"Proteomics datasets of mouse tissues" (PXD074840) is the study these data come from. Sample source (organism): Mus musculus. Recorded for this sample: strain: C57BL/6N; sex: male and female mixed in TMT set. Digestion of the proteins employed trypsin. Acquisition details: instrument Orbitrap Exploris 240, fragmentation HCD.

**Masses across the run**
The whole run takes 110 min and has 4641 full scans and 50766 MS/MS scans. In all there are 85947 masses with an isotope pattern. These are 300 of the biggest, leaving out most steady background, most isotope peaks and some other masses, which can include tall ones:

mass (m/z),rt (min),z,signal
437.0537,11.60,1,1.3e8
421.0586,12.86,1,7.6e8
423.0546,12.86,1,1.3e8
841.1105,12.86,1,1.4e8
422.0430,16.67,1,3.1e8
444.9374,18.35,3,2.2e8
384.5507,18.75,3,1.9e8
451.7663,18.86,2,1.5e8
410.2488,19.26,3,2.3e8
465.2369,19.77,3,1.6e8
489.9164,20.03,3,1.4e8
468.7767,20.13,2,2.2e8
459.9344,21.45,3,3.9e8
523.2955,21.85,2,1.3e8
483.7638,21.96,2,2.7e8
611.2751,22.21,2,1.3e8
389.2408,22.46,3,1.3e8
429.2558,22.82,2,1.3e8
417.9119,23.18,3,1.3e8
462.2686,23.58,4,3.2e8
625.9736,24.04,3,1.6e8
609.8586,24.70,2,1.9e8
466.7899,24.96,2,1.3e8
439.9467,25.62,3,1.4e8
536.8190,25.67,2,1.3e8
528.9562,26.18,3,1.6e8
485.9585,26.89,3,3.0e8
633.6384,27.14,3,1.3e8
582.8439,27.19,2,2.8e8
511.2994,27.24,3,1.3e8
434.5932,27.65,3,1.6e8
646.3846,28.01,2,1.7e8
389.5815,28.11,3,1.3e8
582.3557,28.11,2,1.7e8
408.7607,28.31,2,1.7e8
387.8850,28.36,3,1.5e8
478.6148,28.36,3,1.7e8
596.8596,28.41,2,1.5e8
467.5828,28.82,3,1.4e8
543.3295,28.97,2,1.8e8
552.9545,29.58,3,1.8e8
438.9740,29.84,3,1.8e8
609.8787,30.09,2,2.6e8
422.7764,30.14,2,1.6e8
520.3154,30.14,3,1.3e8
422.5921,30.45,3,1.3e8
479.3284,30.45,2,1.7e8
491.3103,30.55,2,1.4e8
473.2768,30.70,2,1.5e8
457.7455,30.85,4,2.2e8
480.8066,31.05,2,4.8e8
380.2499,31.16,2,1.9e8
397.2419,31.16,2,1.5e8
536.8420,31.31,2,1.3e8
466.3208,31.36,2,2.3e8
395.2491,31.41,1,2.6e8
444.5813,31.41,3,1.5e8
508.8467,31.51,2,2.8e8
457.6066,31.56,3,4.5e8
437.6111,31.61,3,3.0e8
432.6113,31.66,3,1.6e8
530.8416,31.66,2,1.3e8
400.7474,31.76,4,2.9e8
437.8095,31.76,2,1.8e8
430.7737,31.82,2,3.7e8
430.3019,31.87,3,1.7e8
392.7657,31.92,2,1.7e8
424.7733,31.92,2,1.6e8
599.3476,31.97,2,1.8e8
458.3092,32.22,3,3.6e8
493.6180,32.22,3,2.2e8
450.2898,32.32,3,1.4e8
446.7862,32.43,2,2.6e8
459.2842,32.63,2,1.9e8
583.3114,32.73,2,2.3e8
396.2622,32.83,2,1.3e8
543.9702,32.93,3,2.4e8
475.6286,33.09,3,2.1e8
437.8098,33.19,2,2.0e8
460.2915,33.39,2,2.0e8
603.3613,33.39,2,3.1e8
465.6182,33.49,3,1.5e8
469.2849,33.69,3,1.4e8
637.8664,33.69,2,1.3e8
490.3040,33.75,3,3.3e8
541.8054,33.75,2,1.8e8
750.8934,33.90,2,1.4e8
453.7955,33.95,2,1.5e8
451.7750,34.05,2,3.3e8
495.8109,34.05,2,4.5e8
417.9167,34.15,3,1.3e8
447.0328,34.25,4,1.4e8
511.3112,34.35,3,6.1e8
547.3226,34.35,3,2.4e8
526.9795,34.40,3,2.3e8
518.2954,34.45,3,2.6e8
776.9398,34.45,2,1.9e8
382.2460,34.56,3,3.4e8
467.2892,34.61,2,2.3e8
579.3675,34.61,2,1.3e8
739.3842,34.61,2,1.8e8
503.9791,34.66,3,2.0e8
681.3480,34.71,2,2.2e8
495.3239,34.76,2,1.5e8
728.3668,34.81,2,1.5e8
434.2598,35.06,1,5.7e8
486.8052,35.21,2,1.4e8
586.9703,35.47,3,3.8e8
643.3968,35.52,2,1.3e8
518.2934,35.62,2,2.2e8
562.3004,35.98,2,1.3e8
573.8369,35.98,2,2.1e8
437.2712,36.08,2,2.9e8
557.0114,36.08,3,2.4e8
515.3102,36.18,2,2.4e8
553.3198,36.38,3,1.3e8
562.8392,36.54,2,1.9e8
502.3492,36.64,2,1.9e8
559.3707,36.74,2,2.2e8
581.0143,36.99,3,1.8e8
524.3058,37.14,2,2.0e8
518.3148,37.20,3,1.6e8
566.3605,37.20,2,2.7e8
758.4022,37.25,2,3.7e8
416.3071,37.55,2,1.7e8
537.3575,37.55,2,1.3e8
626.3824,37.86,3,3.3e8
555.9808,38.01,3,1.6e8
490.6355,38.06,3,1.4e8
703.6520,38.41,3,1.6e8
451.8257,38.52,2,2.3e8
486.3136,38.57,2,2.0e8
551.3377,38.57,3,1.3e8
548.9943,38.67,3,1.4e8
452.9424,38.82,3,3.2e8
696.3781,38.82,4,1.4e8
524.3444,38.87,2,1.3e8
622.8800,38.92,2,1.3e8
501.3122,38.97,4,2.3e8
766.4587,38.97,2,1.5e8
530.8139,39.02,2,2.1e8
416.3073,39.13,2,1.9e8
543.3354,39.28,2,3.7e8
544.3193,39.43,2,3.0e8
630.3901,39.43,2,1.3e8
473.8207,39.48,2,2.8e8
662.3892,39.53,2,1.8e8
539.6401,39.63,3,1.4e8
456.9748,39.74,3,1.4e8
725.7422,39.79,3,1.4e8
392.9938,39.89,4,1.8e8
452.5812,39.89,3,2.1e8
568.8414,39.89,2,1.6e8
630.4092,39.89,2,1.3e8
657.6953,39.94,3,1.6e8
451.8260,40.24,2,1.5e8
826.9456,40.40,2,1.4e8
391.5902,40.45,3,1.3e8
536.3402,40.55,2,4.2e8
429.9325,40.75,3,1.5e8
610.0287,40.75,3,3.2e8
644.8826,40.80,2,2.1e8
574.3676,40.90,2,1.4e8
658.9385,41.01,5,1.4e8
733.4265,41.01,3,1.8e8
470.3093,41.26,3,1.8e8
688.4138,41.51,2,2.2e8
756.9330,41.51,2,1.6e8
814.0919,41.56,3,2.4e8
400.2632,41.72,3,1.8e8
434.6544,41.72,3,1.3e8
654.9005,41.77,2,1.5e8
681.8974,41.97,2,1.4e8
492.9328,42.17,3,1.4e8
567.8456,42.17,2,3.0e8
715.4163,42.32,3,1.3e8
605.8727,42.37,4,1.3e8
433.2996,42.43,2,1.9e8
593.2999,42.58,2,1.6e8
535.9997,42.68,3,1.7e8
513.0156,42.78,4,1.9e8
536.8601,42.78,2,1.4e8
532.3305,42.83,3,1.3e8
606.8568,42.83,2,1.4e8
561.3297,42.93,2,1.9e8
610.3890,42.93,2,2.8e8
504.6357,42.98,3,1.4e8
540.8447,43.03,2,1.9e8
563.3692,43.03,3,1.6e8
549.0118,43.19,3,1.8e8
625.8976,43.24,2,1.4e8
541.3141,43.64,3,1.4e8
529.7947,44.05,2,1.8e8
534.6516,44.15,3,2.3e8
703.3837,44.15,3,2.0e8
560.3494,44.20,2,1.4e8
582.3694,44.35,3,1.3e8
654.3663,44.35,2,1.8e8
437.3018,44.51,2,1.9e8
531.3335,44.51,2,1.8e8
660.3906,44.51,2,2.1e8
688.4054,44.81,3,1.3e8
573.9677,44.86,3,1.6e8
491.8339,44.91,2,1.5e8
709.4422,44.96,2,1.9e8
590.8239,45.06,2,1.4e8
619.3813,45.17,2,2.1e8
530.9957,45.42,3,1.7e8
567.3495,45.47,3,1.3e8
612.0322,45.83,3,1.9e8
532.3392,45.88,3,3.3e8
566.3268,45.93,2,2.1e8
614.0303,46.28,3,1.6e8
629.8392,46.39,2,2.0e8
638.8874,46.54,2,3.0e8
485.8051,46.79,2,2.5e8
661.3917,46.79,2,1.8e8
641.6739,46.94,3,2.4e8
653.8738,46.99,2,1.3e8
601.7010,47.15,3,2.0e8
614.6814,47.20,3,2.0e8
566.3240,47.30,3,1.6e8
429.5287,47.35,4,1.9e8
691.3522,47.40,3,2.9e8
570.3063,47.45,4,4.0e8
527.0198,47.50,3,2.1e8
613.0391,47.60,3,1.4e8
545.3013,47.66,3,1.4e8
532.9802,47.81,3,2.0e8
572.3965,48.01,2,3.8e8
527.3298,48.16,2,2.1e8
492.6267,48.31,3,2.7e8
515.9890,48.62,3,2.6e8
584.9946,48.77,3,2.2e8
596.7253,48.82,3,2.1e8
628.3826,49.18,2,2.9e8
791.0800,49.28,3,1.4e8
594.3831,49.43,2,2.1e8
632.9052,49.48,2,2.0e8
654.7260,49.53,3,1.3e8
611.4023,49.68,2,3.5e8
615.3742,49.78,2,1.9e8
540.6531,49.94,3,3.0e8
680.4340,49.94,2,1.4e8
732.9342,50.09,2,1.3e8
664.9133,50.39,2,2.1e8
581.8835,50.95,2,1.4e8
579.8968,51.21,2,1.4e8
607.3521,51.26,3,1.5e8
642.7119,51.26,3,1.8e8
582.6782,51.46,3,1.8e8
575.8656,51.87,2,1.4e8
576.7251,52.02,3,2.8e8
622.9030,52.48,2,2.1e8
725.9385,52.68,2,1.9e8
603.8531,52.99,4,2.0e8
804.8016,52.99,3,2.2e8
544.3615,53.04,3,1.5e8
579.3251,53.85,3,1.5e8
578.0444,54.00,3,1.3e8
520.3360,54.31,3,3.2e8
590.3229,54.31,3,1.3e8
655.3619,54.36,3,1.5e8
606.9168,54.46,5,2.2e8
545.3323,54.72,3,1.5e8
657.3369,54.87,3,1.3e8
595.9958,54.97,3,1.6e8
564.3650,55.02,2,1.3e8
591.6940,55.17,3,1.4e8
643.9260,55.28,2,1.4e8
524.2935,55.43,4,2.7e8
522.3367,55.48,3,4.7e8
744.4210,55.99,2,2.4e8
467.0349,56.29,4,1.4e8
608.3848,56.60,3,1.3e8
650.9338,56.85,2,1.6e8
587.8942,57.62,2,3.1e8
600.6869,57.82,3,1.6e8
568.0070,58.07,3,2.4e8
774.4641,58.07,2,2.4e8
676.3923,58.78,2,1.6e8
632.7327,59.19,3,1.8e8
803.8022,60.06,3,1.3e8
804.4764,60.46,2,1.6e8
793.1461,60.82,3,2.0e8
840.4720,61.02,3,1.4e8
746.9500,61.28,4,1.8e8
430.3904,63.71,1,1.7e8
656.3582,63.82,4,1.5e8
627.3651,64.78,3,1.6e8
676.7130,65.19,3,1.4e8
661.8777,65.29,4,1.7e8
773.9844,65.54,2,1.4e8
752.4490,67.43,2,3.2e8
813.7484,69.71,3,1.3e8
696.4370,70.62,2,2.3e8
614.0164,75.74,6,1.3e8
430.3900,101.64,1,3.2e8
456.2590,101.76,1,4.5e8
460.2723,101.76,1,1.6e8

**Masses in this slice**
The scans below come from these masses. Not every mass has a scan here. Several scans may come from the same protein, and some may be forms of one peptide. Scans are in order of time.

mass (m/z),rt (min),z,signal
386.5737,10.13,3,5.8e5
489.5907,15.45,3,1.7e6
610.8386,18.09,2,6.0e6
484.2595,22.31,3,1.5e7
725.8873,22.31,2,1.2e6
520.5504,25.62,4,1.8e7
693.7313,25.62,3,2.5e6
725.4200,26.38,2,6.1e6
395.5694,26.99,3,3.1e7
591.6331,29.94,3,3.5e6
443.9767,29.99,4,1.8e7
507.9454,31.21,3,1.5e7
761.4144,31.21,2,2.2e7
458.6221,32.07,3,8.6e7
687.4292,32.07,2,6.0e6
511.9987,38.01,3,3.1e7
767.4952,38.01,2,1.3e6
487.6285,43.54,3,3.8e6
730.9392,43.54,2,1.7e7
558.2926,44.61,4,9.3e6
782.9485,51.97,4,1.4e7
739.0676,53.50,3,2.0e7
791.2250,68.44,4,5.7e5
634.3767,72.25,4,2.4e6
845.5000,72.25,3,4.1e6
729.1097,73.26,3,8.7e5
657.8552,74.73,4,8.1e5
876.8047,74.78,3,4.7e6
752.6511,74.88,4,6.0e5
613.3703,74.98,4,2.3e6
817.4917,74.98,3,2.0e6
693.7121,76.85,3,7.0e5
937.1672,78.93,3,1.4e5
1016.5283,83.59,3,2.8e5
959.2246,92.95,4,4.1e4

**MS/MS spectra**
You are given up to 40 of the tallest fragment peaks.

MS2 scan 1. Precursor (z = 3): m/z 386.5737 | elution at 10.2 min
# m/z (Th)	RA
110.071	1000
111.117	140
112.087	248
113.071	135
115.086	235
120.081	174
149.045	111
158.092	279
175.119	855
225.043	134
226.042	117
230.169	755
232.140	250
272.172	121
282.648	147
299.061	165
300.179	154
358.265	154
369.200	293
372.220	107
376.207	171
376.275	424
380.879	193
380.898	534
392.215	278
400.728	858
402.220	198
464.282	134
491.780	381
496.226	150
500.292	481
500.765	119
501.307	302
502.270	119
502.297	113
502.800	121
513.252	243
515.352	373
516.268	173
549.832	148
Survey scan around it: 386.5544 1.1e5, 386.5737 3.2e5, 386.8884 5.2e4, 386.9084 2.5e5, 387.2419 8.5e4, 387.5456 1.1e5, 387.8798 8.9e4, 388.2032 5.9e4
Peak annotations: 376.275 -> y1+; 501.307 -> y6++; 513.252 -> b4+; 358.265 -> y1-H2O+; 515.352 -> y2-NH3+; 496.226 -> b4-NH3+; 380.898 -> prec-NH3+++; 112.087 -> imm. R-NH3; 230.169 -> intact tag
Top candidate: RNNQIRK[+229.1629] (high)

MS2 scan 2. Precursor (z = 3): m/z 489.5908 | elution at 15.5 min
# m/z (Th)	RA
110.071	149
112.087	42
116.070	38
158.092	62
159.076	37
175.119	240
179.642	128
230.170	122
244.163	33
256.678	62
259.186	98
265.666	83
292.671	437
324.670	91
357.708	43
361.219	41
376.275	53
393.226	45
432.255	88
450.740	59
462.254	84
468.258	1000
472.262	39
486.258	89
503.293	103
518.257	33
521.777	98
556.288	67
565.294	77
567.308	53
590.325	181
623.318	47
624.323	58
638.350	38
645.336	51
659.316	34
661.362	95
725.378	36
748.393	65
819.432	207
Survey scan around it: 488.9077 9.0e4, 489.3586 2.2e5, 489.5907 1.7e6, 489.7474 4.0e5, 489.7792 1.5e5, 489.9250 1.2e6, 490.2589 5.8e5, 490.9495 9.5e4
Peak annotations: 175.119 -> y1+; 361.219 -> y3+; 432.255 -> y4+; 503.293 -> y5+; 590.325 -> y6+; 661.362 -> y7+; 748.393 -> y8+; 819.432 -> y9+; 324.670 -> b3++; 518.257 -> b8++; 158.092 -> y1-NH3+; 468.258 -> prec-CH4SO+++; 112.087 -> imm. R-NH3; 230.170 -> intact tag
Top candidate: [+229.1629]-RM[+15.9949]DASASAASVR (very high)

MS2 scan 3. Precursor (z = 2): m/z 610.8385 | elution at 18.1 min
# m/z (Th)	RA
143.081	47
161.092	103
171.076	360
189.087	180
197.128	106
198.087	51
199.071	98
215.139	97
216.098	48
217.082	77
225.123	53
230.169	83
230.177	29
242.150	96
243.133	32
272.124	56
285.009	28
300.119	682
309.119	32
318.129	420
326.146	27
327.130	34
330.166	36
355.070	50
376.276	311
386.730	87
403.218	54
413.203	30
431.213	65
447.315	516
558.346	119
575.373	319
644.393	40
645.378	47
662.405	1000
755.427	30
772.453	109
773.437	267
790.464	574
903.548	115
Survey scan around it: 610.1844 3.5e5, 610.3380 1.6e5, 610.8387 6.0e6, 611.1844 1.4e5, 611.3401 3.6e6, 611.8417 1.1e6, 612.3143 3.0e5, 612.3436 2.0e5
Peak annotations: 376.276 -> y1+; 447.315 -> y2+; 575.373 -> y3+; 662.405 -> y4+; 790.464 -> y5+; 903.548 -> y6+; 189.087 -> b2+; 318.129 -> b3+; 431.213 -> b4+; 558.346 -> y3-NH3+; 644.393 -> y4-H2O+; 645.378 -> y4-NH3+; 772.453 -> y5-H2O+; 773.437 -> y5-NH3+; 386.730 -> y5-H2O++; 171.076 -> b2-H2O+; 300.119 -> b3-H2O+; 413.203 -> b4-H2O+; 161.092 -> a2+; 403.218 -> a4+; 198.087 -> int QS-H2O; 199.071 -> int SE-H2O; 215.139 -> int EI-CO; 216.098 -> int QS; 217.082 -> int SE; 225.123 -> int EI-H2O; 242.150 -> int IQ; 243.133 -> int EI; 330.166 -> int SEI; 230.169 -> intact tag
Top candidate: TSEIQSQAK[+229.1629] (very high)

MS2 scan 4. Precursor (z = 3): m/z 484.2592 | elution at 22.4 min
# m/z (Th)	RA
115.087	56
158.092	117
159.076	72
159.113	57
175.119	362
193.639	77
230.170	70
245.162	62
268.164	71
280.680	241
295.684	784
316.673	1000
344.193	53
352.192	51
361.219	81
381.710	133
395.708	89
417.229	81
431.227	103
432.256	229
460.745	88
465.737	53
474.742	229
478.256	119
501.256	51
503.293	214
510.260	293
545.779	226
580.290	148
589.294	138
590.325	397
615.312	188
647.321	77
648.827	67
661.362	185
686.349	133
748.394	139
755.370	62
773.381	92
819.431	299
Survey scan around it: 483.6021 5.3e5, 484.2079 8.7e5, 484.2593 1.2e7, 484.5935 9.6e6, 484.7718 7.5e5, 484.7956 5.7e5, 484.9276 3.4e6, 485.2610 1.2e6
Compared with scan 2, the neutral mass is about 15.99 Da lighter. The peaks in common include that scan's y1+, y3+, y4+, y5+, y6+, y7+, y8+ and y9+. Moved by the same mass, divided by the ion's charge: scan 2's b3++ to 316.673, b8++ to 510.260.
Peak annotations: 175.119 -> y1+; 361.219 -> y3+; 432.256 -> y4+; 503.293 -> y5+; 590.325 -> y6+; 661.362 -> y7+; 748.394 -> y8+; 819.431 -> y9+; 193.639 -> b1++; 316.673 -> b3++; 352.192 -> b4++; 395.708 -> b5++; 431.227 -> b6++; 474.742 -> b7++; 510.260 -> b8++; 545.779 -> b9++; 589.294 -> b10++; 158.092 -> y1-NH3+; 344.193 -> y3-NH3+; 615.312 -> b3-NH3+; 686.349 -> b4-NH3+; 773.381 -> b5-NH3+; 465.737 -> b7-H2O++; 501.256 -> b8-H2O++; 580.290 -> b10-H2O++; 478.256 -> prec-H2O+++; 159.076 -> int AS; 230.170 -> intact tag
Top candidate: [+229.1629]-RMDASASAASVR (very high)

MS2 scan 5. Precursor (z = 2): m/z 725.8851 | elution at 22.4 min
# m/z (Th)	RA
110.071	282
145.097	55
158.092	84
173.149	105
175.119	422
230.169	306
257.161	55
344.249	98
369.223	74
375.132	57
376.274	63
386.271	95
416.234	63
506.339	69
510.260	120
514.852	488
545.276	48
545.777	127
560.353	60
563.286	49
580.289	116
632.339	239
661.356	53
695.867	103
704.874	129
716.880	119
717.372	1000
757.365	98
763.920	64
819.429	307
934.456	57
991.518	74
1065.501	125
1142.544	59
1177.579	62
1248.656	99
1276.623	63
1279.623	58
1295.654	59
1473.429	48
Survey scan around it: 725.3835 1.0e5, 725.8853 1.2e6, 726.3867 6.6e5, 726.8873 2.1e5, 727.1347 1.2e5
The same neutral mass as scan 4, in a different charge state and at about the same time. Shared peaks include scan 4's b8++, b9++, y1+, y7+ and y9+.
Peak annotations: 175.119 -> y1+; 661.356 -> y7+; 819.429 -> y9+; 934.456 -> y10+; 1065.501 -> y11+; 386.271 -> b1+; 632.339 -> b3+; 510.260 -> b8++; 545.777 -> b9++; 1177.579 -> b10+; 158.092 -> y1-NH3+; 257.161 -> y2-NH3+; 580.289 -> b10-H2O++; 716.880 -> prec-H2O++; 717.372 -> prec-NH3++; 230.169 -> intact tag
Top candidate: [+229.1629]-RMDASASAASVR (very high)

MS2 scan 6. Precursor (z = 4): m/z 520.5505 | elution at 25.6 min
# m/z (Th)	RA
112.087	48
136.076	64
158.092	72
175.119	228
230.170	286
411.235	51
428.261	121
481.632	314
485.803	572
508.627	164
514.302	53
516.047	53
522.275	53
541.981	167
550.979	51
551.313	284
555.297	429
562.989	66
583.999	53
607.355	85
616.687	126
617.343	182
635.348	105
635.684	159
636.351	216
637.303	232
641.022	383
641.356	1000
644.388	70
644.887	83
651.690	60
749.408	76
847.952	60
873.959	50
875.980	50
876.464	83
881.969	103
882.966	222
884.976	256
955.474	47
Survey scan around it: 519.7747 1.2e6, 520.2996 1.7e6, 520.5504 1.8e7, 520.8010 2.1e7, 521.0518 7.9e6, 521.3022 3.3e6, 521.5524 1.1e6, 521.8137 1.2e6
Peak annotations: 175.119 -> y1+; 428.261 -> y4+; 485.803 -> y7++; 481.632 -> y9+++; 562.989 -> y11+++; 522.275 -> b2+; 637.303 -> b3+; 555.297 -> b5++; 508.627 -> b7+++; 551.313 -> b8+++; 616.687 -> b10+++; 158.092 -> y1-NH3+; 411.235 -> y4-NH3+; 516.047 -> prec-H2O++++; 112.087 -> imm. R-NH3; 136.076 -> imm. Y; 230.170 -> intact tag
Top candidate: [+229.1629]-YEDK[+229.1629]DGK[+229.1629]QPVGR (very high)

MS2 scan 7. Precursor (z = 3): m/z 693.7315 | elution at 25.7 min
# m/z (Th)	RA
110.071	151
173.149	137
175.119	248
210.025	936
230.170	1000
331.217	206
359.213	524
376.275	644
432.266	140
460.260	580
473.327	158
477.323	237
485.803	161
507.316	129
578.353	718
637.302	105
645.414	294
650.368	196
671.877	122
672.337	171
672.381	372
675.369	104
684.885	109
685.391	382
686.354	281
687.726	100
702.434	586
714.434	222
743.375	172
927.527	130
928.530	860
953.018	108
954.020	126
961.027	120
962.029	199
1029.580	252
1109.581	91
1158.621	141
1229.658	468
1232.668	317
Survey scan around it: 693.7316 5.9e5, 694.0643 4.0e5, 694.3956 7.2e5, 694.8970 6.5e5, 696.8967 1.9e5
Same neutral mass as scan 6, at another charge and at about the same time. The peaks in common include that scan's b3+, y1+ and y7++.
Peak annotations: 175.119 -> y1+; 485.803 -> y7++; 637.302 -> b3+; 1109.581 -> b5+; 687.726 -> prec-H2O+++; 230.170 -> intact tag
Top candidate: [+229.1629]-YEDK[+229.1629]DGK[+229.1629]QPVGR (high)

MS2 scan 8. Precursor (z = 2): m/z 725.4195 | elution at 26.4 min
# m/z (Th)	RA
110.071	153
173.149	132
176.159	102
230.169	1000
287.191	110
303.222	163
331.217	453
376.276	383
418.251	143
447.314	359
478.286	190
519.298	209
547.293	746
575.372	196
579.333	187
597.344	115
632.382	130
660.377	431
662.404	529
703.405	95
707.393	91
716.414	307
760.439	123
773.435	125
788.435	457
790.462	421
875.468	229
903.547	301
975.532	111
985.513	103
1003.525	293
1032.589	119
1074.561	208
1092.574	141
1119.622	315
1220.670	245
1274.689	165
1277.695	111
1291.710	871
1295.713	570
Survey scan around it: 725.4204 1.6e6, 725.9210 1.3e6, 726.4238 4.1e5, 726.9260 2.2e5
Compared with scan 3, this peptide measures about 229.16 Da heavier. The peaks in common include that scan's y1+, y2+, y3+, y4+, y5+ and y6+. Moved by the same mass: that scan's b2+ to 418.251, b3+ to 547.293, b4+ to 660.377.
Peak annotations: 376.276 -> y1+; 447.314 -> y2+; 575.372 -> y3+; 662.404 -> y4+; 790.462 -> y5+; 903.547 -> y6+; 1032.589 -> y7+; 1119.622 -> y8+; 331.217 -> b1+; 418.251 -> b2+; 547.293 -> b3+; 660.377 -> b4+; 788.435 -> b5+; 875.468 -> b6+; 1003.525 -> b7+; 1074.561 -> b8+; 773.435 -> y5-NH3+; 985.513 -> b7-H2O+; 303.222 -> a1+; 519.298 -> a3+; 632.382 -> a4+; 760.439 -> a5+; 975.532 -> a7+; 716.414 -> prec-H2O++; 230.169 -> intact tag
Top candidate: [+229.1629]-TSEIQSQAK[+229.1629] (very high)

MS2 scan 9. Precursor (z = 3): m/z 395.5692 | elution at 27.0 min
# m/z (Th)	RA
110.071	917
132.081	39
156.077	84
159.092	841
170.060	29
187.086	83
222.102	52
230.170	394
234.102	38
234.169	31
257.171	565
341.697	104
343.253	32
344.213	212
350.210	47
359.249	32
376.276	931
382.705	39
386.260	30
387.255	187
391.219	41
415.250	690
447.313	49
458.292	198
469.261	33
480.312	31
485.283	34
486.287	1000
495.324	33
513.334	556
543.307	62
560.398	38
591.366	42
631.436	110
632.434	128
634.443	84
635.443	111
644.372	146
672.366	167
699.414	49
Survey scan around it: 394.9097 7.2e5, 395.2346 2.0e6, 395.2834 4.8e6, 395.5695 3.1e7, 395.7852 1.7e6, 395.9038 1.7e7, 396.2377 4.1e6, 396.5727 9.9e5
Peak annotations: no assignments
Top candidate: not identified

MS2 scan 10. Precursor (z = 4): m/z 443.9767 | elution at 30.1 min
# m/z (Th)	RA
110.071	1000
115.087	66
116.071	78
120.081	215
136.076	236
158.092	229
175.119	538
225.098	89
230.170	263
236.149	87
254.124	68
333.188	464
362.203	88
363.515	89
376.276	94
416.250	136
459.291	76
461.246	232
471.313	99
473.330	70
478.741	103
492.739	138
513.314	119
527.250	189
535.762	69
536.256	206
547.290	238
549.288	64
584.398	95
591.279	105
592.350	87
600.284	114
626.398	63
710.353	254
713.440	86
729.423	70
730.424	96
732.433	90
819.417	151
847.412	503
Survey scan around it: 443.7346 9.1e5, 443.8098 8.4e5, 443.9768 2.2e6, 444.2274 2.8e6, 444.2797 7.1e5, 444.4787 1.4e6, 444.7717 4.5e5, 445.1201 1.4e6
Peak annotations: 175.119 -> y1+; 333.188 -> y3+; 461.246 -> y4+; 416.250 -> b1+; 547.290 -> b2+; 710.353 -> b3+; 847.412 -> b4+; 492.739 -> b5++; 536.256 -> b6++; 600.284 -> b7++; 158.092 -> y1-NH3+; 527.250 -> b6-H2O++; 591.279 -> b7-H2O++; 819.417 -> a4+; 225.098 -> int HS; 110.071 -> imm. H; 136.076 -> imm. Y; 230.170 -> intact tag
Top candidate: [+229.1629]-WMYHHSQLQGTR (very high)

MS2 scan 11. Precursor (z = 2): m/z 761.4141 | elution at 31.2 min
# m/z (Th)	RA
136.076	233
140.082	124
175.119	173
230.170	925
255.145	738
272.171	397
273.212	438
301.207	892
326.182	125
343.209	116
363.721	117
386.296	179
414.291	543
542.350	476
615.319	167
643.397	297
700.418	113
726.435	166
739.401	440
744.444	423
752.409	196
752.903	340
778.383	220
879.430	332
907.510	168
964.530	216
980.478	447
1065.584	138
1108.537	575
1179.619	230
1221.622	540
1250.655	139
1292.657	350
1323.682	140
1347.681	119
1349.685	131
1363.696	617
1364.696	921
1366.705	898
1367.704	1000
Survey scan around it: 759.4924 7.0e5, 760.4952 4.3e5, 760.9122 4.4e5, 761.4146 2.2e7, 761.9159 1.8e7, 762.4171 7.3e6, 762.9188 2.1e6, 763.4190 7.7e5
Peak annotations: 175.119 -> y1+; 272.171 -> y2+; 343.209 -> y3+; 615.319 -> y6+; 778.383 -> y7+; 879.430 -> y8+; 980.478 -> y9+; 1108.537 -> y10+; 1221.622 -> y11+; 301.207 -> b1+; 414.291 -> b2+; 542.350 -> b3+; 643.397 -> b4+; 744.444 -> b5+; 907.510 -> b6+; 964.530 -> b7+; 1065.584 -> b8+; 1179.619 -> b9+; 1250.655 -> b10+; 255.145 -> y2-NH3+; 326.182 -> y3-NH3+; 726.435 -> b5-H2O+; 273.212 -> a1+; 386.296 -> a2+; 752.409 -> prec-H2O++; 752.903 -> prec-NH3++; 136.076 -> imm. Y; 230.170 -> intact tag
Top candidate: [+229.1629]-ALQTTYGTNAPR (very high)

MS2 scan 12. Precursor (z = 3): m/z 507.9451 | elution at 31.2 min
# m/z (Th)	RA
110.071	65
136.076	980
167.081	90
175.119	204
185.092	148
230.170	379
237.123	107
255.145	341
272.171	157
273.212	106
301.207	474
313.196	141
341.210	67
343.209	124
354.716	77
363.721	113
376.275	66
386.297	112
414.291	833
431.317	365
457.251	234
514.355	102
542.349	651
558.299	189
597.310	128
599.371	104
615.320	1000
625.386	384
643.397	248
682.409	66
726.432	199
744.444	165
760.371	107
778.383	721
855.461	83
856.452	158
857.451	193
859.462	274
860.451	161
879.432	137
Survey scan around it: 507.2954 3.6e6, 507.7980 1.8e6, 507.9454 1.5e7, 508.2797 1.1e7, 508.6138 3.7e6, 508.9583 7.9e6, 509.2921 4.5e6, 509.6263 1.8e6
Same neutral mass as scan 11, in a different charge state and at about the same time. Shared peaks include scan 11's b4+, b5+, y1+, y2+, y3+, y6+, y7+ and y8+.
Peak annotations: 175.119 -> y1+; 272.171 -> y2+; 343.209 -> y3+; 457.251 -> y4+; 558.299 -> y5+; 615.320 -> y6+; 778.383 -> y7+; 879.432 -> y8+; 301.207 -> b1+; 414.291 -> b2+; 542.349 -> b3+; 643.397 -> b4+; 744.444 -> b5+; 255.145 -> y2-NH3+; 597.310 -> y6-H2O+; 760.371 -> y7-H2O+; 625.386 -> b4-H2O+; 726.432 -> b5-H2O+; 273.212 -> a1+; 386.297 -> a2+; 514.355 -> a3+; 136.076 -> imm. Y; 230.170 -> intact tag
Top candidate: [+229.1629]-ALQTTYGTNAPR (very high)

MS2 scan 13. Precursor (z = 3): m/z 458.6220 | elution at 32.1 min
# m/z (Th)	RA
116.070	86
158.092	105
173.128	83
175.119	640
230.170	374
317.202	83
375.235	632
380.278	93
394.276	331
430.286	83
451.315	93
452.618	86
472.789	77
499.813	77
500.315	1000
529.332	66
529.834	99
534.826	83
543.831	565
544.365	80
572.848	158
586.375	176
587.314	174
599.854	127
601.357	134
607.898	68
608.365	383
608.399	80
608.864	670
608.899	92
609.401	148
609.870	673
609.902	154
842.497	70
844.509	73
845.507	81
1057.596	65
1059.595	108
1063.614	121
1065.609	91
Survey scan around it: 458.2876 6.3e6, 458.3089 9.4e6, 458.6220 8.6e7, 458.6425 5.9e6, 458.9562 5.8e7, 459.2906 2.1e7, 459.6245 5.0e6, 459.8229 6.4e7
Peak annotations: 175.119 -> y1+; 375.235 -> y3+; 587.314 -> y5+; 472.789 -> y6++; 529.332 -> y7++; 317.202 -> b1+; 430.286 -> b2+; 394.276 -> b3++; 500.315 -> b5++; 543.831 -> b6++; 158.092 -> y1-NH3+; 534.826 -> b6-H2O++; 452.618 -> prec-H2O+++; 230.170 -> intact tag
Top candidate: [+229.1629]-SLK[+229.1629]PDSIR (very high)

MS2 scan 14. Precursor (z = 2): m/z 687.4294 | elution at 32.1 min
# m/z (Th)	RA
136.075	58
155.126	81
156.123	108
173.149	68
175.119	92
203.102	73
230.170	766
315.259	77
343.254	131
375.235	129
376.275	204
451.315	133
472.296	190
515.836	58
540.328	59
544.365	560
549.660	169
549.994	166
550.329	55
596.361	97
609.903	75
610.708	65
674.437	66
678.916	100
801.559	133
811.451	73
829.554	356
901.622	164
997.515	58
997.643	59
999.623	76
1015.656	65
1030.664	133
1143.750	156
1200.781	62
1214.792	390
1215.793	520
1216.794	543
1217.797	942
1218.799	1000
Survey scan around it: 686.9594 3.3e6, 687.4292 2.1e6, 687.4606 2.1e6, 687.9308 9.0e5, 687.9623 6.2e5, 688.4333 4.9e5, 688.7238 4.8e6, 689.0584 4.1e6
Peak annotations: 175.119 -> y1+; 375.235 -> y3+; 999.623 -> b5+; 678.916 -> prec-NH3++; 230.170 -> intact tag
Top candidate: [+229.1629]-SLK[+229.1629]PDSIR (high)

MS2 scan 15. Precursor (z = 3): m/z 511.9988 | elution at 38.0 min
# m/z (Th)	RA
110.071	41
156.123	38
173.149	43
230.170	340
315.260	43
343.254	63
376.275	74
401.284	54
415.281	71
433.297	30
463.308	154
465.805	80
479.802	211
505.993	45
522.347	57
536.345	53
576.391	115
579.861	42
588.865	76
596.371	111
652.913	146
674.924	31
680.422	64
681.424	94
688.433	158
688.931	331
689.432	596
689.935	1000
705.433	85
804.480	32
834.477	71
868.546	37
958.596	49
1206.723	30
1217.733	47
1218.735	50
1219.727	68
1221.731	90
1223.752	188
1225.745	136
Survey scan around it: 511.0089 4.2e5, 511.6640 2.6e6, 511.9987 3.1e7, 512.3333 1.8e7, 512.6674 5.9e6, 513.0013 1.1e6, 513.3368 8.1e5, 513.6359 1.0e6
Peak annotations: 376.275 -> y1+; 463.308 -> y2+; 576.391 -> y3+; 705.433 -> y4+; 834.477 -> y5+; 596.371 -> y6++; 343.254 -> b1+; 415.281 -> b3++; 958.596 -> b4+; 479.802 -> b4++; 536.345 -> b5++; 579.861 -> b6++; 315.260 -> a1+; 505.993 -> prec-H2O+++; 230.170 -> intact tag
Top candidate: [+229.1629]-LK[+229.1629]EEISK[+229.1629] (high)

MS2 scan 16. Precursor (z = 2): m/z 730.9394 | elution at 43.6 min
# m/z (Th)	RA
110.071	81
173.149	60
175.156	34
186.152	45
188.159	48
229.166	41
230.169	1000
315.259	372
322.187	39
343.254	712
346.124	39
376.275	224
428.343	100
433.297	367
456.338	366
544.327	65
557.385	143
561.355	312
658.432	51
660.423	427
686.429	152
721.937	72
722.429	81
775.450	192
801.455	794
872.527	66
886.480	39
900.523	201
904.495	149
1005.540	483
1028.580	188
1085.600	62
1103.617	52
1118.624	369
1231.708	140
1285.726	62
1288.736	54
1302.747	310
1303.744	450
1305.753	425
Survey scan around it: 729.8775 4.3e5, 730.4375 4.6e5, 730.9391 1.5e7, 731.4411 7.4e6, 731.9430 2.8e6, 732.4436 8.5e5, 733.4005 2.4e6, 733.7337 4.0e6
Peak annotations: 376.275 -> y1+; 433.297 -> y2+; 561.355 -> y3+; 660.423 -> y4+; 775.450 -> y5+; 904.495 -> y6+; 1005.540 -> y7+; 1118.624 -> y8+; 343.254 -> b1+; 456.338 -> b2+; 557.385 -> b3+; 686.429 -> b4+; 801.455 -> b5+; 900.523 -> b6+; 1028.580 -> b7+; 1085.600 -> b8+; 544.327 -> y3-NH3+; 886.480 -> y6-H2O+; 315.259 -> a1+; 428.343 -> a2+; 658.432 -> a4+; 872.527 -> a6+; 721.937 -> prec-H2O++; 722.429 -> prec-NH3++; 346.124 -> int TED; 230.169 -> intact tag
Top candidate: [+229.1629]-LITEDVQGK[+229.1629] (very high)

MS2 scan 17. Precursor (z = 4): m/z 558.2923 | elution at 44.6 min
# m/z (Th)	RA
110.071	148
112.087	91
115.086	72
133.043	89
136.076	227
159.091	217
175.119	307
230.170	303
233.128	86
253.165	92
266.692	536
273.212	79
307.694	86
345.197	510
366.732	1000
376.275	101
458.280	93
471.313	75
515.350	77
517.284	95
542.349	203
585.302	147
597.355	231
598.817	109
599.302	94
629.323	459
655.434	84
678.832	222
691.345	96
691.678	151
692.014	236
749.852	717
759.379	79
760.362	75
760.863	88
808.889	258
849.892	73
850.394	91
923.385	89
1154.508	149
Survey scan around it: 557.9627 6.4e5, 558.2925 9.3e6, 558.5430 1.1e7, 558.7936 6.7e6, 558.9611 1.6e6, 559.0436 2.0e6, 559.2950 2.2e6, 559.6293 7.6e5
Peak annotations: 175.119 -> y1+; 266.692 -> y2++; 366.732 -> y4++; 517.284 -> y6++; 598.817 -> y7++; 678.832 -> y8++; 760.362 -> y9++; 808.889 -> y10++; 629.323 -> y12+++; 345.197 -> b1+; 458.280 -> b2+; 307.694 -> b3++; 599.302 -> b7++; 749.852 -> b9++; 849.892 -> b11++; 515.350 -> y2-NH3+; 597.355 -> b3-NH3+; 112.087 -> imm. R-NH3; 133.043 -> imm. C(cam); 136.076 -> imm. Y; 159.091 -> imm. W; 230.170 -> intact tag; 760.863 -> y9++ 13C; 850.394 -> b11++ 13C
Top candidate: [+229.1629]-DIRPYC[+57.0215]YWDAEK[+229.1629]R (very high)

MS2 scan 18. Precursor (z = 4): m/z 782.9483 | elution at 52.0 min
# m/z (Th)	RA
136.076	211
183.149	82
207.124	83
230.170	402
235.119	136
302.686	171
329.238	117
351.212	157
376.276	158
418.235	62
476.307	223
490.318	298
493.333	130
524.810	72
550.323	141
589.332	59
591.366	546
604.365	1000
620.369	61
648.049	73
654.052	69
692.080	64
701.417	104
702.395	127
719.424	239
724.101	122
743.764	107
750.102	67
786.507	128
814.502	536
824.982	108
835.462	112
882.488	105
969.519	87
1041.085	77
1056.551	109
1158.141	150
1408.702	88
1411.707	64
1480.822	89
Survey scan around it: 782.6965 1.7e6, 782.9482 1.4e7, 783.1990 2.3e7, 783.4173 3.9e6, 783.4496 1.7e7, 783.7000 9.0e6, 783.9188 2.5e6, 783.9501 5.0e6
Peak annotations: 376.276 -> y1+; 490.318 -> y2+; 591.366 -> y3+; 719.424 -> y4+; 882.488 -> y5+; 969.519 -> y6+; 1056.551 -> y7+; 1480.822 -> y11+; 1041.085 -> y14++; 1158.141 -> y16++; 329.238 -> b1+; 476.307 -> b2+; 604.365 -> b3+; 701.417 -> b4+; 814.502 -> b5+; 524.810 -> b7++; 589.332 -> b8++; 824.982 -> b10++; 550.323 -> b10+++; 620.369 -> b12+++; 654.052 -> b13+++; 702.395 -> y4-NH3+; 351.212 -> y4-H2O++; 786.507 -> a5+; 207.124 -> int PH-CO; 235.119 -> int PH; 835.462 -> int PHENK[+229.1629]; 136.076 -> imm. Y; 230.170 -> intact tag
Top candidate: [+229.1629]-VFQPLPHENK[+229.1629]PLTLSSYQTNK[+229.1629] (very high)

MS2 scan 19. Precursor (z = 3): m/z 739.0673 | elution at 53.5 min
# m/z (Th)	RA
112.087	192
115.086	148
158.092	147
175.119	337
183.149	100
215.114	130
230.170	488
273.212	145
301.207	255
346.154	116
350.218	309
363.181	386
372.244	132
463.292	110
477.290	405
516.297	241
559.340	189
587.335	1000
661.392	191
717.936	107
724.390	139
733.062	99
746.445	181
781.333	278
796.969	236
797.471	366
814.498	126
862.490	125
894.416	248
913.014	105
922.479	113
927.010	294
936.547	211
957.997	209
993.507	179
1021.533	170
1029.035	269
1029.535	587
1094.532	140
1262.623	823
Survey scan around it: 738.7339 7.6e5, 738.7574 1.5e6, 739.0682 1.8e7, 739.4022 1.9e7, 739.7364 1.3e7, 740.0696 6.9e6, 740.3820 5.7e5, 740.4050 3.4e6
Peak annotations: 175.119 -> y1+; 363.181 -> y3+; 781.333 -> y7+; 894.416 -> y8+; 1094.532 -> y10+; 1262.623 -> y12+; 922.479 -> y18++; 957.997 -> y19++; 301.207 -> b1+; 372.244 -> b2+; 516.297 -> b4+; 587.335 -> b5+; 797.471 -> b7+; 477.290 -> b8++; 661.392 -> b12++; 717.936 -> b13++; 746.445 -> b14++; 796.969 -> b15++; 862.490 -> b16++; 927.010 -> b17++; 158.092 -> y1-NH3+; 215.114 -> y2-NH3+; 346.154 -> y3-NH3+; 936.547 -> b8-NH3+; 273.212 -> a1+; 559.340 -> a5+; 733.062 -> prec-H2O+++; 112.087 -> imm. R-NH3; 230.170 -> intact tag
Top candidate: [+229.1629]-AASGAPLRPATVLGTMEMGR (very high)

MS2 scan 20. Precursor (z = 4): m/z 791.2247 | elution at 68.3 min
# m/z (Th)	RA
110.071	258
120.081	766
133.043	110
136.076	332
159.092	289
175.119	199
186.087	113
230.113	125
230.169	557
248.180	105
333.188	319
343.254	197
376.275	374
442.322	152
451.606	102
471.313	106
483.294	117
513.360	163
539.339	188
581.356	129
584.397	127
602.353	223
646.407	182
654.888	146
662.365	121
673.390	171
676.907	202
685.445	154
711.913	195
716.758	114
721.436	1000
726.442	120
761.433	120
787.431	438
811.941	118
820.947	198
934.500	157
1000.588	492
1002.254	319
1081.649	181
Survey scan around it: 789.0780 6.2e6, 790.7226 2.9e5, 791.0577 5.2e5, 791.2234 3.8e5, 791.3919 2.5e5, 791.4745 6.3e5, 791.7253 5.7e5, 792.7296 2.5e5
Peak annotations: 376.275 -> y1+; 646.407 -> y4+; 1081.649 -> y12++; 721.436 -> y12+++; 343.254 -> b1+; 442.322 -> b2+; 513.360 -> b3+; 584.397 -> b4+; 685.445 -> b5+; 1000.588 -> b8+; 673.390 -> int K[+229.1629]EW; 120.081 -> imm. F; 159.092 -> imm. W; 230.169 -> intact tag
Top candidate: [+229.1629]-IVAATLSDPELFK[+229.1629]EWK[+229.1629]GNVK[+229.1629] (high)

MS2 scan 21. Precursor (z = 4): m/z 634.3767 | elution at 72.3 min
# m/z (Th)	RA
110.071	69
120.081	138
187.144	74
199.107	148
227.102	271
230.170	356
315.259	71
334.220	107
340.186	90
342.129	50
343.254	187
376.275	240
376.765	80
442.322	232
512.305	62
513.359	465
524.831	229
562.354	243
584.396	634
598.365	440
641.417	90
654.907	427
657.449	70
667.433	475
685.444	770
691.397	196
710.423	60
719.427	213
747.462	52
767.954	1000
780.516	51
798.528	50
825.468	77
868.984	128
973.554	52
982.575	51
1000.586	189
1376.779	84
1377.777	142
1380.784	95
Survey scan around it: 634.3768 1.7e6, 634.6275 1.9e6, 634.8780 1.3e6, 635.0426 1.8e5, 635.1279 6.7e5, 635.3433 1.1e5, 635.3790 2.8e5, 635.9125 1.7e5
Relative to scan 20, this peptide measures about 627.39 Da lighter. Shared peaks include scan 20's b1+, b2+, b3+, b4+, b5+, b8+ and y1+. Shifted by that mass, divided by the ion's charge: scan 20's y12++ to 767.954 (y8++ here), y12+++ to 512.305 (y8+++ here).
Peak annotations: 376.275 -> y1+; 562.354 -> y2+; 691.397 -> y3+; 524.831 -> y4++; 598.365 -> y5++; 654.907 -> y6++; 719.427 -> y7++; 767.954 -> y8++; 512.305 -> y8+++; 825.468 -> y9++; 868.984 -> y10++; 343.254 -> b1+; 442.322 -> b2+; 513.359 -> b3+; 584.396 -> b4+; 685.444 -> b5+; 798.528 -> b6+; 1000.586 -> b8+; 710.423 -> y7-H2O++; 667.433 -> b5-H2O+; 780.516 -> b6-H2O+; 982.575 -> b8-H2O+; 315.259 -> a1+; 657.449 -> a5+; 199.107 -> int PE-CO; 227.102 -> int PE; 340.186 -> int PEL; 342.129 -> int DPE; 747.462 -> int ELFK[+229.1629]; 973.554 -> int PELFK[+229.1629]E; 120.081 -> imm. F; 230.170 -> intact tag
Top candidate: [+229.1629]-IVAATLSDPELFK[+229.1629]EWK[+229.1629] (very high)

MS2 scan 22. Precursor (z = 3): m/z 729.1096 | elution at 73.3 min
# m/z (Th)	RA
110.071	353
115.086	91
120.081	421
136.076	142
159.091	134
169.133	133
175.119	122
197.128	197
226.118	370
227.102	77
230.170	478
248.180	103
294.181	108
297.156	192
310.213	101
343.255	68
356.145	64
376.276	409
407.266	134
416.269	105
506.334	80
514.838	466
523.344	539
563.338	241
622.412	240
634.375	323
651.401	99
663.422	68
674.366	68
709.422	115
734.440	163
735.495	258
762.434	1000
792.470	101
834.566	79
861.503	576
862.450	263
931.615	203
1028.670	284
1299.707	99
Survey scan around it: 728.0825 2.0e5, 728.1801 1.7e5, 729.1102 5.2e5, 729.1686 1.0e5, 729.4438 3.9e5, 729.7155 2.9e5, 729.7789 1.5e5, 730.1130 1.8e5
Peak annotations: 376.276 -> y1+; 523.344 -> y2+; 622.412 -> y3+; 735.495 -> y4+; 834.566 -> y5+; 931.615 -> y6+; 1028.670 -> y7+; 514.838 -> y7++; 416.269 -> b2+; 563.338 -> b3+; 634.375 -> b4+; 762.434 -> b5+; 861.503 -> b6+; 734.440 -> a5+; 169.133 -> int VP-CO; 197.128 -> int VP; 226.118 -> int PQ; 294.181 -> int PPV; 297.156 -> int PQA; 310.213 -> int PVL; 407.266 -> int PPVL; 506.334 -> int PPVLV; 120.081 -> imm. F; 230.170 -> intact tag
Top candidate: [+229.1629]-SVFAQVPQAPPVLVFK[+229.1629] (very high)

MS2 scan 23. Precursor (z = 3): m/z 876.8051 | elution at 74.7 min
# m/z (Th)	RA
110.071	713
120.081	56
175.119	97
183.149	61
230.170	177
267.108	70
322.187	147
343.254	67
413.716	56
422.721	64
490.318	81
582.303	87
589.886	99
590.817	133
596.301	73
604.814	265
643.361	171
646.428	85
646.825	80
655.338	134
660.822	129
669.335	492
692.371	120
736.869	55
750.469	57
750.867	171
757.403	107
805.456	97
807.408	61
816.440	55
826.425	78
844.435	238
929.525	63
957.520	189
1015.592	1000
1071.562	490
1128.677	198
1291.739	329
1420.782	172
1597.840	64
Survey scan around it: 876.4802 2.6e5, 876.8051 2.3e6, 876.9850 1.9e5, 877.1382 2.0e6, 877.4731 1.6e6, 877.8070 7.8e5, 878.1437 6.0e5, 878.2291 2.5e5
Peak annotations: 175.119 -> y1+; 322.187 -> y2+; 692.371 -> y6+; 805.456 -> y7+; 1015.592 -> y9+; 1128.677 -> y10+; 1291.739 -> y11+; 1420.782 -> y12+; 343.254 -> b1+; 643.361 -> b4+; 757.403 -> b5+; 844.435 -> b6+; 957.520 -> b7+; 1071.562 -> b8+; 604.814 -> b9++; 669.335 -> b10++; 750.867 -> b11++; 807.408 -> b12++; 826.425 -> b6-H2O+; 596.301 -> b9-NH3++; 660.822 -> b10-NH3++; 816.440 -> a6+; 929.525 -> a7+; 267.108 -> int HE; 110.071 -> imm. H; 120.081 -> imm. F; 230.170 -> intact tag
Top candidate: [+229.1629]-IANDNSLNHEYLPILGLAEFR (very high)

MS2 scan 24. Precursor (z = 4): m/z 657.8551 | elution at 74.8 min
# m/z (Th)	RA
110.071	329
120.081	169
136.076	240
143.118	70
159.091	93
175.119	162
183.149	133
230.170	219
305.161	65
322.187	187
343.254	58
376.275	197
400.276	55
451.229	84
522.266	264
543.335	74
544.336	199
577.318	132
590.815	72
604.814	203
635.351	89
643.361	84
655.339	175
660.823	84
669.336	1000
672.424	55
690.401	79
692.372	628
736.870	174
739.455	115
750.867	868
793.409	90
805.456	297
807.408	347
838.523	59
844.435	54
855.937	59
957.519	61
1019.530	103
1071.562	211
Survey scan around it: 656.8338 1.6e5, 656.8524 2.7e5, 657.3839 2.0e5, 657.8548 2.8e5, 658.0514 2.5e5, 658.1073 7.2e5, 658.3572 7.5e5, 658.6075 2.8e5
The same neutral mass as scan 23, in a different charge state and at about the same time. The peaks in common include that scan's b9++, b10++, b11++, b12++, y1+, y2+, y6+ and y7+.
Peak annotations: 175.119 -> y1+; 322.187 -> y2+; 451.229 -> y3+; 522.266 -> y4+; 635.351 -> y5+; 692.372 -> y6+; 805.456 -> y7+; 343.254 -> b1+; 643.361 -> b4+; 844.435 -> b6+; 957.519 -> b7+; 1071.562 -> b8+; 604.814 -> b9++; 669.336 -> b10++; 750.867 -> b11++; 807.408 -> b12++; 855.937 -> b13++; 305.161 -> y2-NH3+; 660.823 -> b10-NH3++; 110.071 -> imm. H; 120.081 -> imm. F; 136.076 -> imm. Y; 230.170 -> intact tag
Top candidate: [+229.1629]-IANDNSLNHEYLPILGLAEFR (very high)

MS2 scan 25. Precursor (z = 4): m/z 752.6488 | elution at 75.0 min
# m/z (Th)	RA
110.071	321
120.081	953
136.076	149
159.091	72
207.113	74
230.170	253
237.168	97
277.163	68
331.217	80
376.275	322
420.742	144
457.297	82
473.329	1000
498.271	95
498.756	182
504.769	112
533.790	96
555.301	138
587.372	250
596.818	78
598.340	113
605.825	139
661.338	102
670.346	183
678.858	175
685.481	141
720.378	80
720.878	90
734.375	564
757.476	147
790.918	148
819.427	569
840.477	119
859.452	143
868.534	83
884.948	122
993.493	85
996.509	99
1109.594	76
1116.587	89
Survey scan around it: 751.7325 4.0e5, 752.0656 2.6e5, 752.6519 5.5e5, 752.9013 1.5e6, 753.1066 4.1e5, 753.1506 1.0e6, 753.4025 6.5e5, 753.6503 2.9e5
Peak annotations: 376.275 -> y1+; 473.329 -> y2+; 237.168 -> y2++; 587.372 -> y3+; 757.476 -> y5+; 331.217 -> b1+; 859.452 -> b6+; 996.509 -> b7+; 498.756 -> b7++; 1109.594 -> b8+; 555.301 -> b8++; 605.825 -> b9++; 670.346 -> b10++; 734.375 -> b11++; 790.918 -> b12++; 819.427 -> b13++; 884.948 -> b14++; 596.818 -> b9-H2O++; 661.338 -> b10-H2O++; 993.493 -> b16-NH3++; 457.297 -> a3+; 110.071 -> imm. H; 120.081 -> imm. F; 159.091 -> imm. W; 230.170 -> intact tag
Top candidate: [+229.1629]-TPGTWSHITEQIGMFSFTGLNPK[+229.1629] (very high)

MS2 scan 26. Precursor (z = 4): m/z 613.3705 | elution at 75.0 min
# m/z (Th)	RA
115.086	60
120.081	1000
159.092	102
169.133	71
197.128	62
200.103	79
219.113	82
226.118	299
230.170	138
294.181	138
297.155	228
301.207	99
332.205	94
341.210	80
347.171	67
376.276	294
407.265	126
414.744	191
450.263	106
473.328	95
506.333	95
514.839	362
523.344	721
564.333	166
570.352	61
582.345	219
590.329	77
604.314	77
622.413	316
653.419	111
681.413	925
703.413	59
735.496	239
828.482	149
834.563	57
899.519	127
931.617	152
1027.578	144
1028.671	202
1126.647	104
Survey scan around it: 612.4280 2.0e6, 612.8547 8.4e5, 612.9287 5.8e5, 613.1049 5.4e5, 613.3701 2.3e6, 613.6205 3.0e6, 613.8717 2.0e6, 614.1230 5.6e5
Compared with scan 22, the neutral mass is about 265.15 Da heavier. The peaks in common include that scan's y1+, y2+, y3+, y4+, y5+, y6+, y7+ and y7++. Moved by the same mass: that scan's b2+ to 681.413 (b5+ here), b3+ to 828.482 (b6+ here), b4+ to 899.519 (b7+ here), b5+ to 1027.578 (b8+ here), b6+ to 1126.647 (b9+ here).
Peak annotations: 376.276 -> y1+; 523.344 -> y2+; 622.413 -> y3+; 735.496 -> y4+; 834.563 -> y5+; 931.617 -> y6+; 1028.671 -> y7+; 514.839 -> y7++; 301.207 -> b1+; 582.345 -> b4+; 681.413 -> b5+; 828.482 -> b6+; 899.519 -> b7+; 1027.578 -> b8+; 1126.647 -> b9+; 564.333 -> b4-H2O+; 653.419 -> a5+; 169.133 -> int VP-CO; 197.128 -> int VP; 200.103 -> int AQ; 219.113 -> int FA; 226.118 -> int PQ; 294.181 -> int PPV; 297.155 -> int PQA; 347.171 -> int FAQ; 407.265 -> int PPVL; 506.333 -> int PPVLV; 590.329 -> int PQAPPV; 120.081 -> imm. F; 230.170 -> intact tag
Top candidate: [+229.1629]-APPSVFAQVPQAPPVLVFK[+229.1629] (very high)

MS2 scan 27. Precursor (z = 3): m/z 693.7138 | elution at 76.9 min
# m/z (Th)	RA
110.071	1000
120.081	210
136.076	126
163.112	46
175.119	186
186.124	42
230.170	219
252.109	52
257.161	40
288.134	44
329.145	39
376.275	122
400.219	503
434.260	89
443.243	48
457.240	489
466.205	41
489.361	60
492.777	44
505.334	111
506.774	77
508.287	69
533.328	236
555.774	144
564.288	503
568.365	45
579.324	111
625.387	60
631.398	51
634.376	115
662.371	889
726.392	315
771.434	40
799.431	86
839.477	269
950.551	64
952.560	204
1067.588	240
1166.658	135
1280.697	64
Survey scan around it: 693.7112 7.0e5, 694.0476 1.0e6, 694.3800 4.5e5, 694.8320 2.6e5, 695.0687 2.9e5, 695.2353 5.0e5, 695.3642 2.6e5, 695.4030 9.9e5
Peak annotations: 175.119 -> y1+; 508.287 -> y4+; 579.324 -> y5+; 726.392 -> y6+; 839.477 -> y7+; 952.560 -> y8+; 1067.588 -> y9+; 1166.658 -> y10+; 1280.697 -> y11+; 434.260 -> b2+; 533.328 -> b3+; 662.371 -> b4+; 799.431 -> b5+; 400.219 -> b5++; 457.240 -> b6++; 506.774 -> b7++; 564.288 -> b8++; 257.161 -> y2-NH3+; 555.774 -> b8-NH3++; 505.334 -> a3+; 634.376 -> a4+; 771.434 -> a5+; 252.109 -> int HN; 329.145 -> int NVD; 466.205 -> int HNVD; 110.071 -> imm. H; 120.081 -> imm. F; 230.170 -> intact tag
Top candidate: [+229.1629]-FGVEHNVDIIFASFVR (very high)

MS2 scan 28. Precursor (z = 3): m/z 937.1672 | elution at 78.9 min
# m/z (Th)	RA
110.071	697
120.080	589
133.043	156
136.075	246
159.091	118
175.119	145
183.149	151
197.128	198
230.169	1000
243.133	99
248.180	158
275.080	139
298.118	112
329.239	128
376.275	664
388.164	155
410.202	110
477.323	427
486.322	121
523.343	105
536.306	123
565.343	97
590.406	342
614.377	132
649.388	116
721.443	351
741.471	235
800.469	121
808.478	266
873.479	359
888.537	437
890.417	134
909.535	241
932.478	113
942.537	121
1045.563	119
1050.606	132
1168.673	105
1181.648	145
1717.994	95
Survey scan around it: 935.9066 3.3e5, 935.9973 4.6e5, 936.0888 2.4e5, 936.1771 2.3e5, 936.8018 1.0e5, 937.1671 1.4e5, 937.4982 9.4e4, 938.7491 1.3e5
Peak annotations: 376.275 -> y1+; 477.323 -> y2+; 590.406 -> y3+; 721.443 -> y4+; 808.478 -> y5+; 1050.606 -> y7+; 1181.648 -> y8+; 275.080 -> b2+; 388.164 -> b3+; 873.479 -> b6+; 1168.673 -> b9+; 133.043 -> a1+; 486.322 -> int AGK[+229.1629]; 230.169 -> intact tag
Top candidate: C[+57.0215]NLAGK[+229.1629]PVVC[+57.0215]ATQMLESMITK[+229.1629] (very high)

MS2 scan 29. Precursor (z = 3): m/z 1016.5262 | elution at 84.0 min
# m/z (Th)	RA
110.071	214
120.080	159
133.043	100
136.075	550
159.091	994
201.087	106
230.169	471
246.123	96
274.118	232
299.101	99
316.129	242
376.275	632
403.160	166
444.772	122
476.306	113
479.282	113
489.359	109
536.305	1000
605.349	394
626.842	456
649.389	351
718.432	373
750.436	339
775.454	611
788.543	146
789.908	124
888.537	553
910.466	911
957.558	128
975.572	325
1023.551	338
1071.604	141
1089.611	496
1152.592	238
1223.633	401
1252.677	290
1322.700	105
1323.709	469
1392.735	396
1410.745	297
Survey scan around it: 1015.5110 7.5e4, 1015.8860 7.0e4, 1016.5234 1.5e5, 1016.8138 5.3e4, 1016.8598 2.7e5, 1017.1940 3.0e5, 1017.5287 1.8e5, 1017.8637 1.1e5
Peak annotations: 376.275 -> y1+; 536.305 -> y2+; 649.389 -> y3+; 750.436 -> y4+; 910.466 -> y5+; 1023.551 -> y6+; 1152.592 -> y7+; 1223.633 -> y8+; 1322.700 -> y9+; 476.306 -> b2+; 605.349 -> b3+; 718.432 -> b4+; 775.454 -> b5+; 888.537 -> b6+; 975.572 -> b7+; 1089.611 -> b8+; 1252.677 -> b9+; 1323.709 -> b10+; 1410.745 -> b11+; 957.558 -> b7-H2O+; 1071.604 -> b8-H2O+; 1392.735 -> b11-H2O+; 201.087 -> int AE; 246.123 -> int SW-CO; 274.118 -> int SW; 316.129 -> int WE; 403.160 -> int SWE; 120.080 -> imm. F; 133.043 -> imm. C(cam); 136.075 -> imm. Y; 159.091 -> imm. W; 230.169 -> intact tag
Top candidate: [+229.1629]-FVELGLSNYASWEVAEIC[+57.0215]TLC[+57.0215]K[+229.1629] (very high)

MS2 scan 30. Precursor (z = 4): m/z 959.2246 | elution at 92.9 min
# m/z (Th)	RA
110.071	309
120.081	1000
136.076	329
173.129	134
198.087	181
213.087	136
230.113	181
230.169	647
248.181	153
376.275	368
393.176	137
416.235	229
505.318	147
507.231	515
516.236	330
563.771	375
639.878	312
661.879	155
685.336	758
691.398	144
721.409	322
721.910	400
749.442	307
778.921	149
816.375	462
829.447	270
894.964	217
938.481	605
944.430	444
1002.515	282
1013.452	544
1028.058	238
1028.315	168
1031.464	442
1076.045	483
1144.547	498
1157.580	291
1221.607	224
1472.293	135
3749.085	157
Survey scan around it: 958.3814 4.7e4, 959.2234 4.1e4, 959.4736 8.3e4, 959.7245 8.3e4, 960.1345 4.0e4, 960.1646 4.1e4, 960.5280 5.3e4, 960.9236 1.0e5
Peak annotations: 376.275 -> y1+; 505.318 -> y2+; 749.442 -> y4+; 639.878 -> y7++; 721.409 -> y8++; 778.921 -> y9++; 829.447 -> y10++; 894.964 -> y11++; 938.481 -> y12++; 1002.515 -> y13++; 1076.045 -> y14++; 1157.580 -> y15++; 1221.607 -> y16++; 416.235 -> b2+; 685.336 -> b5+; 816.375 -> b6+; 944.430 -> b7+; 1031.464 -> b8+; 1144.547 -> b9+; 1013.452 -> b8-H2O+; 213.087 -> int PD; 230.113 -> int TQ; 393.176 -> int TQY; 120.081 -> imm. F; 136.076 -> imm. Y; 230.169 -> intact tag; 721.910 -> y8++ 13C
Top candidate: [+229.1629]-ADGPDMQSLFTQYFQSMTDYGK[+229.1629]DLMEK[+229.1629] (very high)

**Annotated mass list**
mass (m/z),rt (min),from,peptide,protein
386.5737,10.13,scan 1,RNNQIRK[+229.1629],Rps3a
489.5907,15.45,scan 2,[+229.1629]-RM[+15.9949]DASASAASVR,Akr7a2
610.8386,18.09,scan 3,TSEIQSQAK[+229.1629],Apoa2
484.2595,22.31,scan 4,[+229.1629]-RMDASASAASVR,Akr7a2
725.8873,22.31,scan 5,[+229.1629]-RMDASASAASVR,Akr7a2
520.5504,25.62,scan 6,[+229.1629]-YEDK[+229.1629]DGK[+229.1629]QPVGR,Akr7a2
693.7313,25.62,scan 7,[+229.1629]-YEDK[+229.1629]DGK[+229.1629]QPVGR,Akr7a2
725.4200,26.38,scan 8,[+229.1629]-TSEIQSQAK[+229.1629],Apoa2
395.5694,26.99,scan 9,unknown,-
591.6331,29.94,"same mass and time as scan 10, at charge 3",[+229.1629]-WMYHHSQLQGTR,Akr7a2
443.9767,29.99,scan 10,[+229.1629]-WMYHHSQLQGTR,Akr7a2
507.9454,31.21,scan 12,[+229.1629]-ALQTTYGTNAPR,Akr7a2
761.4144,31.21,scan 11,[+229.1629]-ALQTTYGTNAPR,Akr7a2
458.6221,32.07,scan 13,[+229.1629]-SLK[+229.1629]PDSIR,Akr7a2
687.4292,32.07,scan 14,[+229.1629]-SLK[+229.1629]PDSIR,Akr7a2
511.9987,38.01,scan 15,[+229.1629]-LK[+229.1629]EEISK[+229.1629],-
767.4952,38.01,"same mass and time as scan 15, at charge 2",[+229.1629]-LK[+229.1629]EEISK[+229.1629],-
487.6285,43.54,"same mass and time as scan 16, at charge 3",[+229.1629]-LITEDVQGK[+229.1629],Rps3a
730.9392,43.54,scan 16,[+229.1629]-LITEDVQGK[+229.1629],Rps3a
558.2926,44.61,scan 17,[+229.1629]-DIRPYC[+57.0215]YWDAEK[+229.1629]R,Got1
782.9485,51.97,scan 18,[+229.1629]-VFQPLPHENK[+229.1629]PLTLSSYQTNK[+229.1629],Cstb
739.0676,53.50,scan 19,[+229.1629]-AASGAPLRPATVLGTMEMGR,Akr7a2
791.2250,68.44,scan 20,[+229.1629]-IVAATLSDPELFK[+229.1629]EWK[+229.1629]GNVK[+229.1629],Got1
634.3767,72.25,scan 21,[+229.1629]-IVAATLSDPELFK[+229.1629]EWK[+229.1629],Got1
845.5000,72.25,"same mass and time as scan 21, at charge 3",[+229.1629]-IVAATLSDPELFK[+229.1629]EWK[+229.1629],Got1
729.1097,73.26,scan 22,[+229.1629]-SVFAQVPQAPPVLVFK[+229.1629],Got1
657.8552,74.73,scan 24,[+229.1629]-IANDNSLNHEYLPILGLAEFR,Got1
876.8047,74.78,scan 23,[+229.1629]-IANDNSLNHEYLPILGLAEFR,Got1
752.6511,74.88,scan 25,[+229.1629]-TPGTWSHITEQIGMFSFTGLNPK[+229.1629],Got1
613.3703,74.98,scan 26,[+229.1629]-APPSVFAQVPQAPPVLVFK[+229.1629],Got1
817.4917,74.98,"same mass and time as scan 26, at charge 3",[+229.1629]-APPSVFAQVPQAPPVLVFK[+229.1629],Got1
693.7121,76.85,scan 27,[+229.1629]-FGVEHNVDIIFASFVR,a variant or close relative of Pklr
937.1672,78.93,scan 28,C[+57.0215]NLAGK[+229.1629]PVVC[+57.0215]ATQMLESMITK[+229.1629],Pklr
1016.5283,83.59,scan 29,[+229.1629]-FVELGLSNYASWEVAEIC[+57.0215]TLC[+57.0215]K[+229.1629],Akr7a2
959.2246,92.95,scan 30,[+229.1629]-ADGPDMQSLFTQYFQSMTDYGK[+229.1629]DLMEK[+229.1629],Apoa2

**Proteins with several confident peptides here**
- Scans 1 and 16: 2 peptides of Small ribosomal subunit protein eS1 (Rps3a, P97351). These scans cover residues 86-94 and 146-152 of its 264 residues.
- Scans 2, 4, 5, 6, 7, 10, 11, 12, 13, 14, 19 and 29: 7 peptides of Aflatoxin B1 aldehyde reductase member 2 (Akr7a2, Q8CG76). These scans cover residues 38-69, 121-128, 173-194, 247-258, 287-298 and 306-317 of its 367 residues.
- Scans 3, 8 and 30: 2 peptides of Apolipoprotein A-II (Apoa2, P09813). These scans cover residues 25-51 and 54-62 of its 102 residues.
- Scans 17, 20, 21, 22, 23, 24, 25 and 26: 7 peptides of Aspartate aminotransferase, cytoplasmic (Got1, P05201). These scans cover residues 2-20, 61-81, 155-167, 306-325 and 347-369 of its 413 residues.
- Scans 27 and 28: 2 peptides of Pyruvate kinase PKLR (Pklr, P53657) or of its close relatives.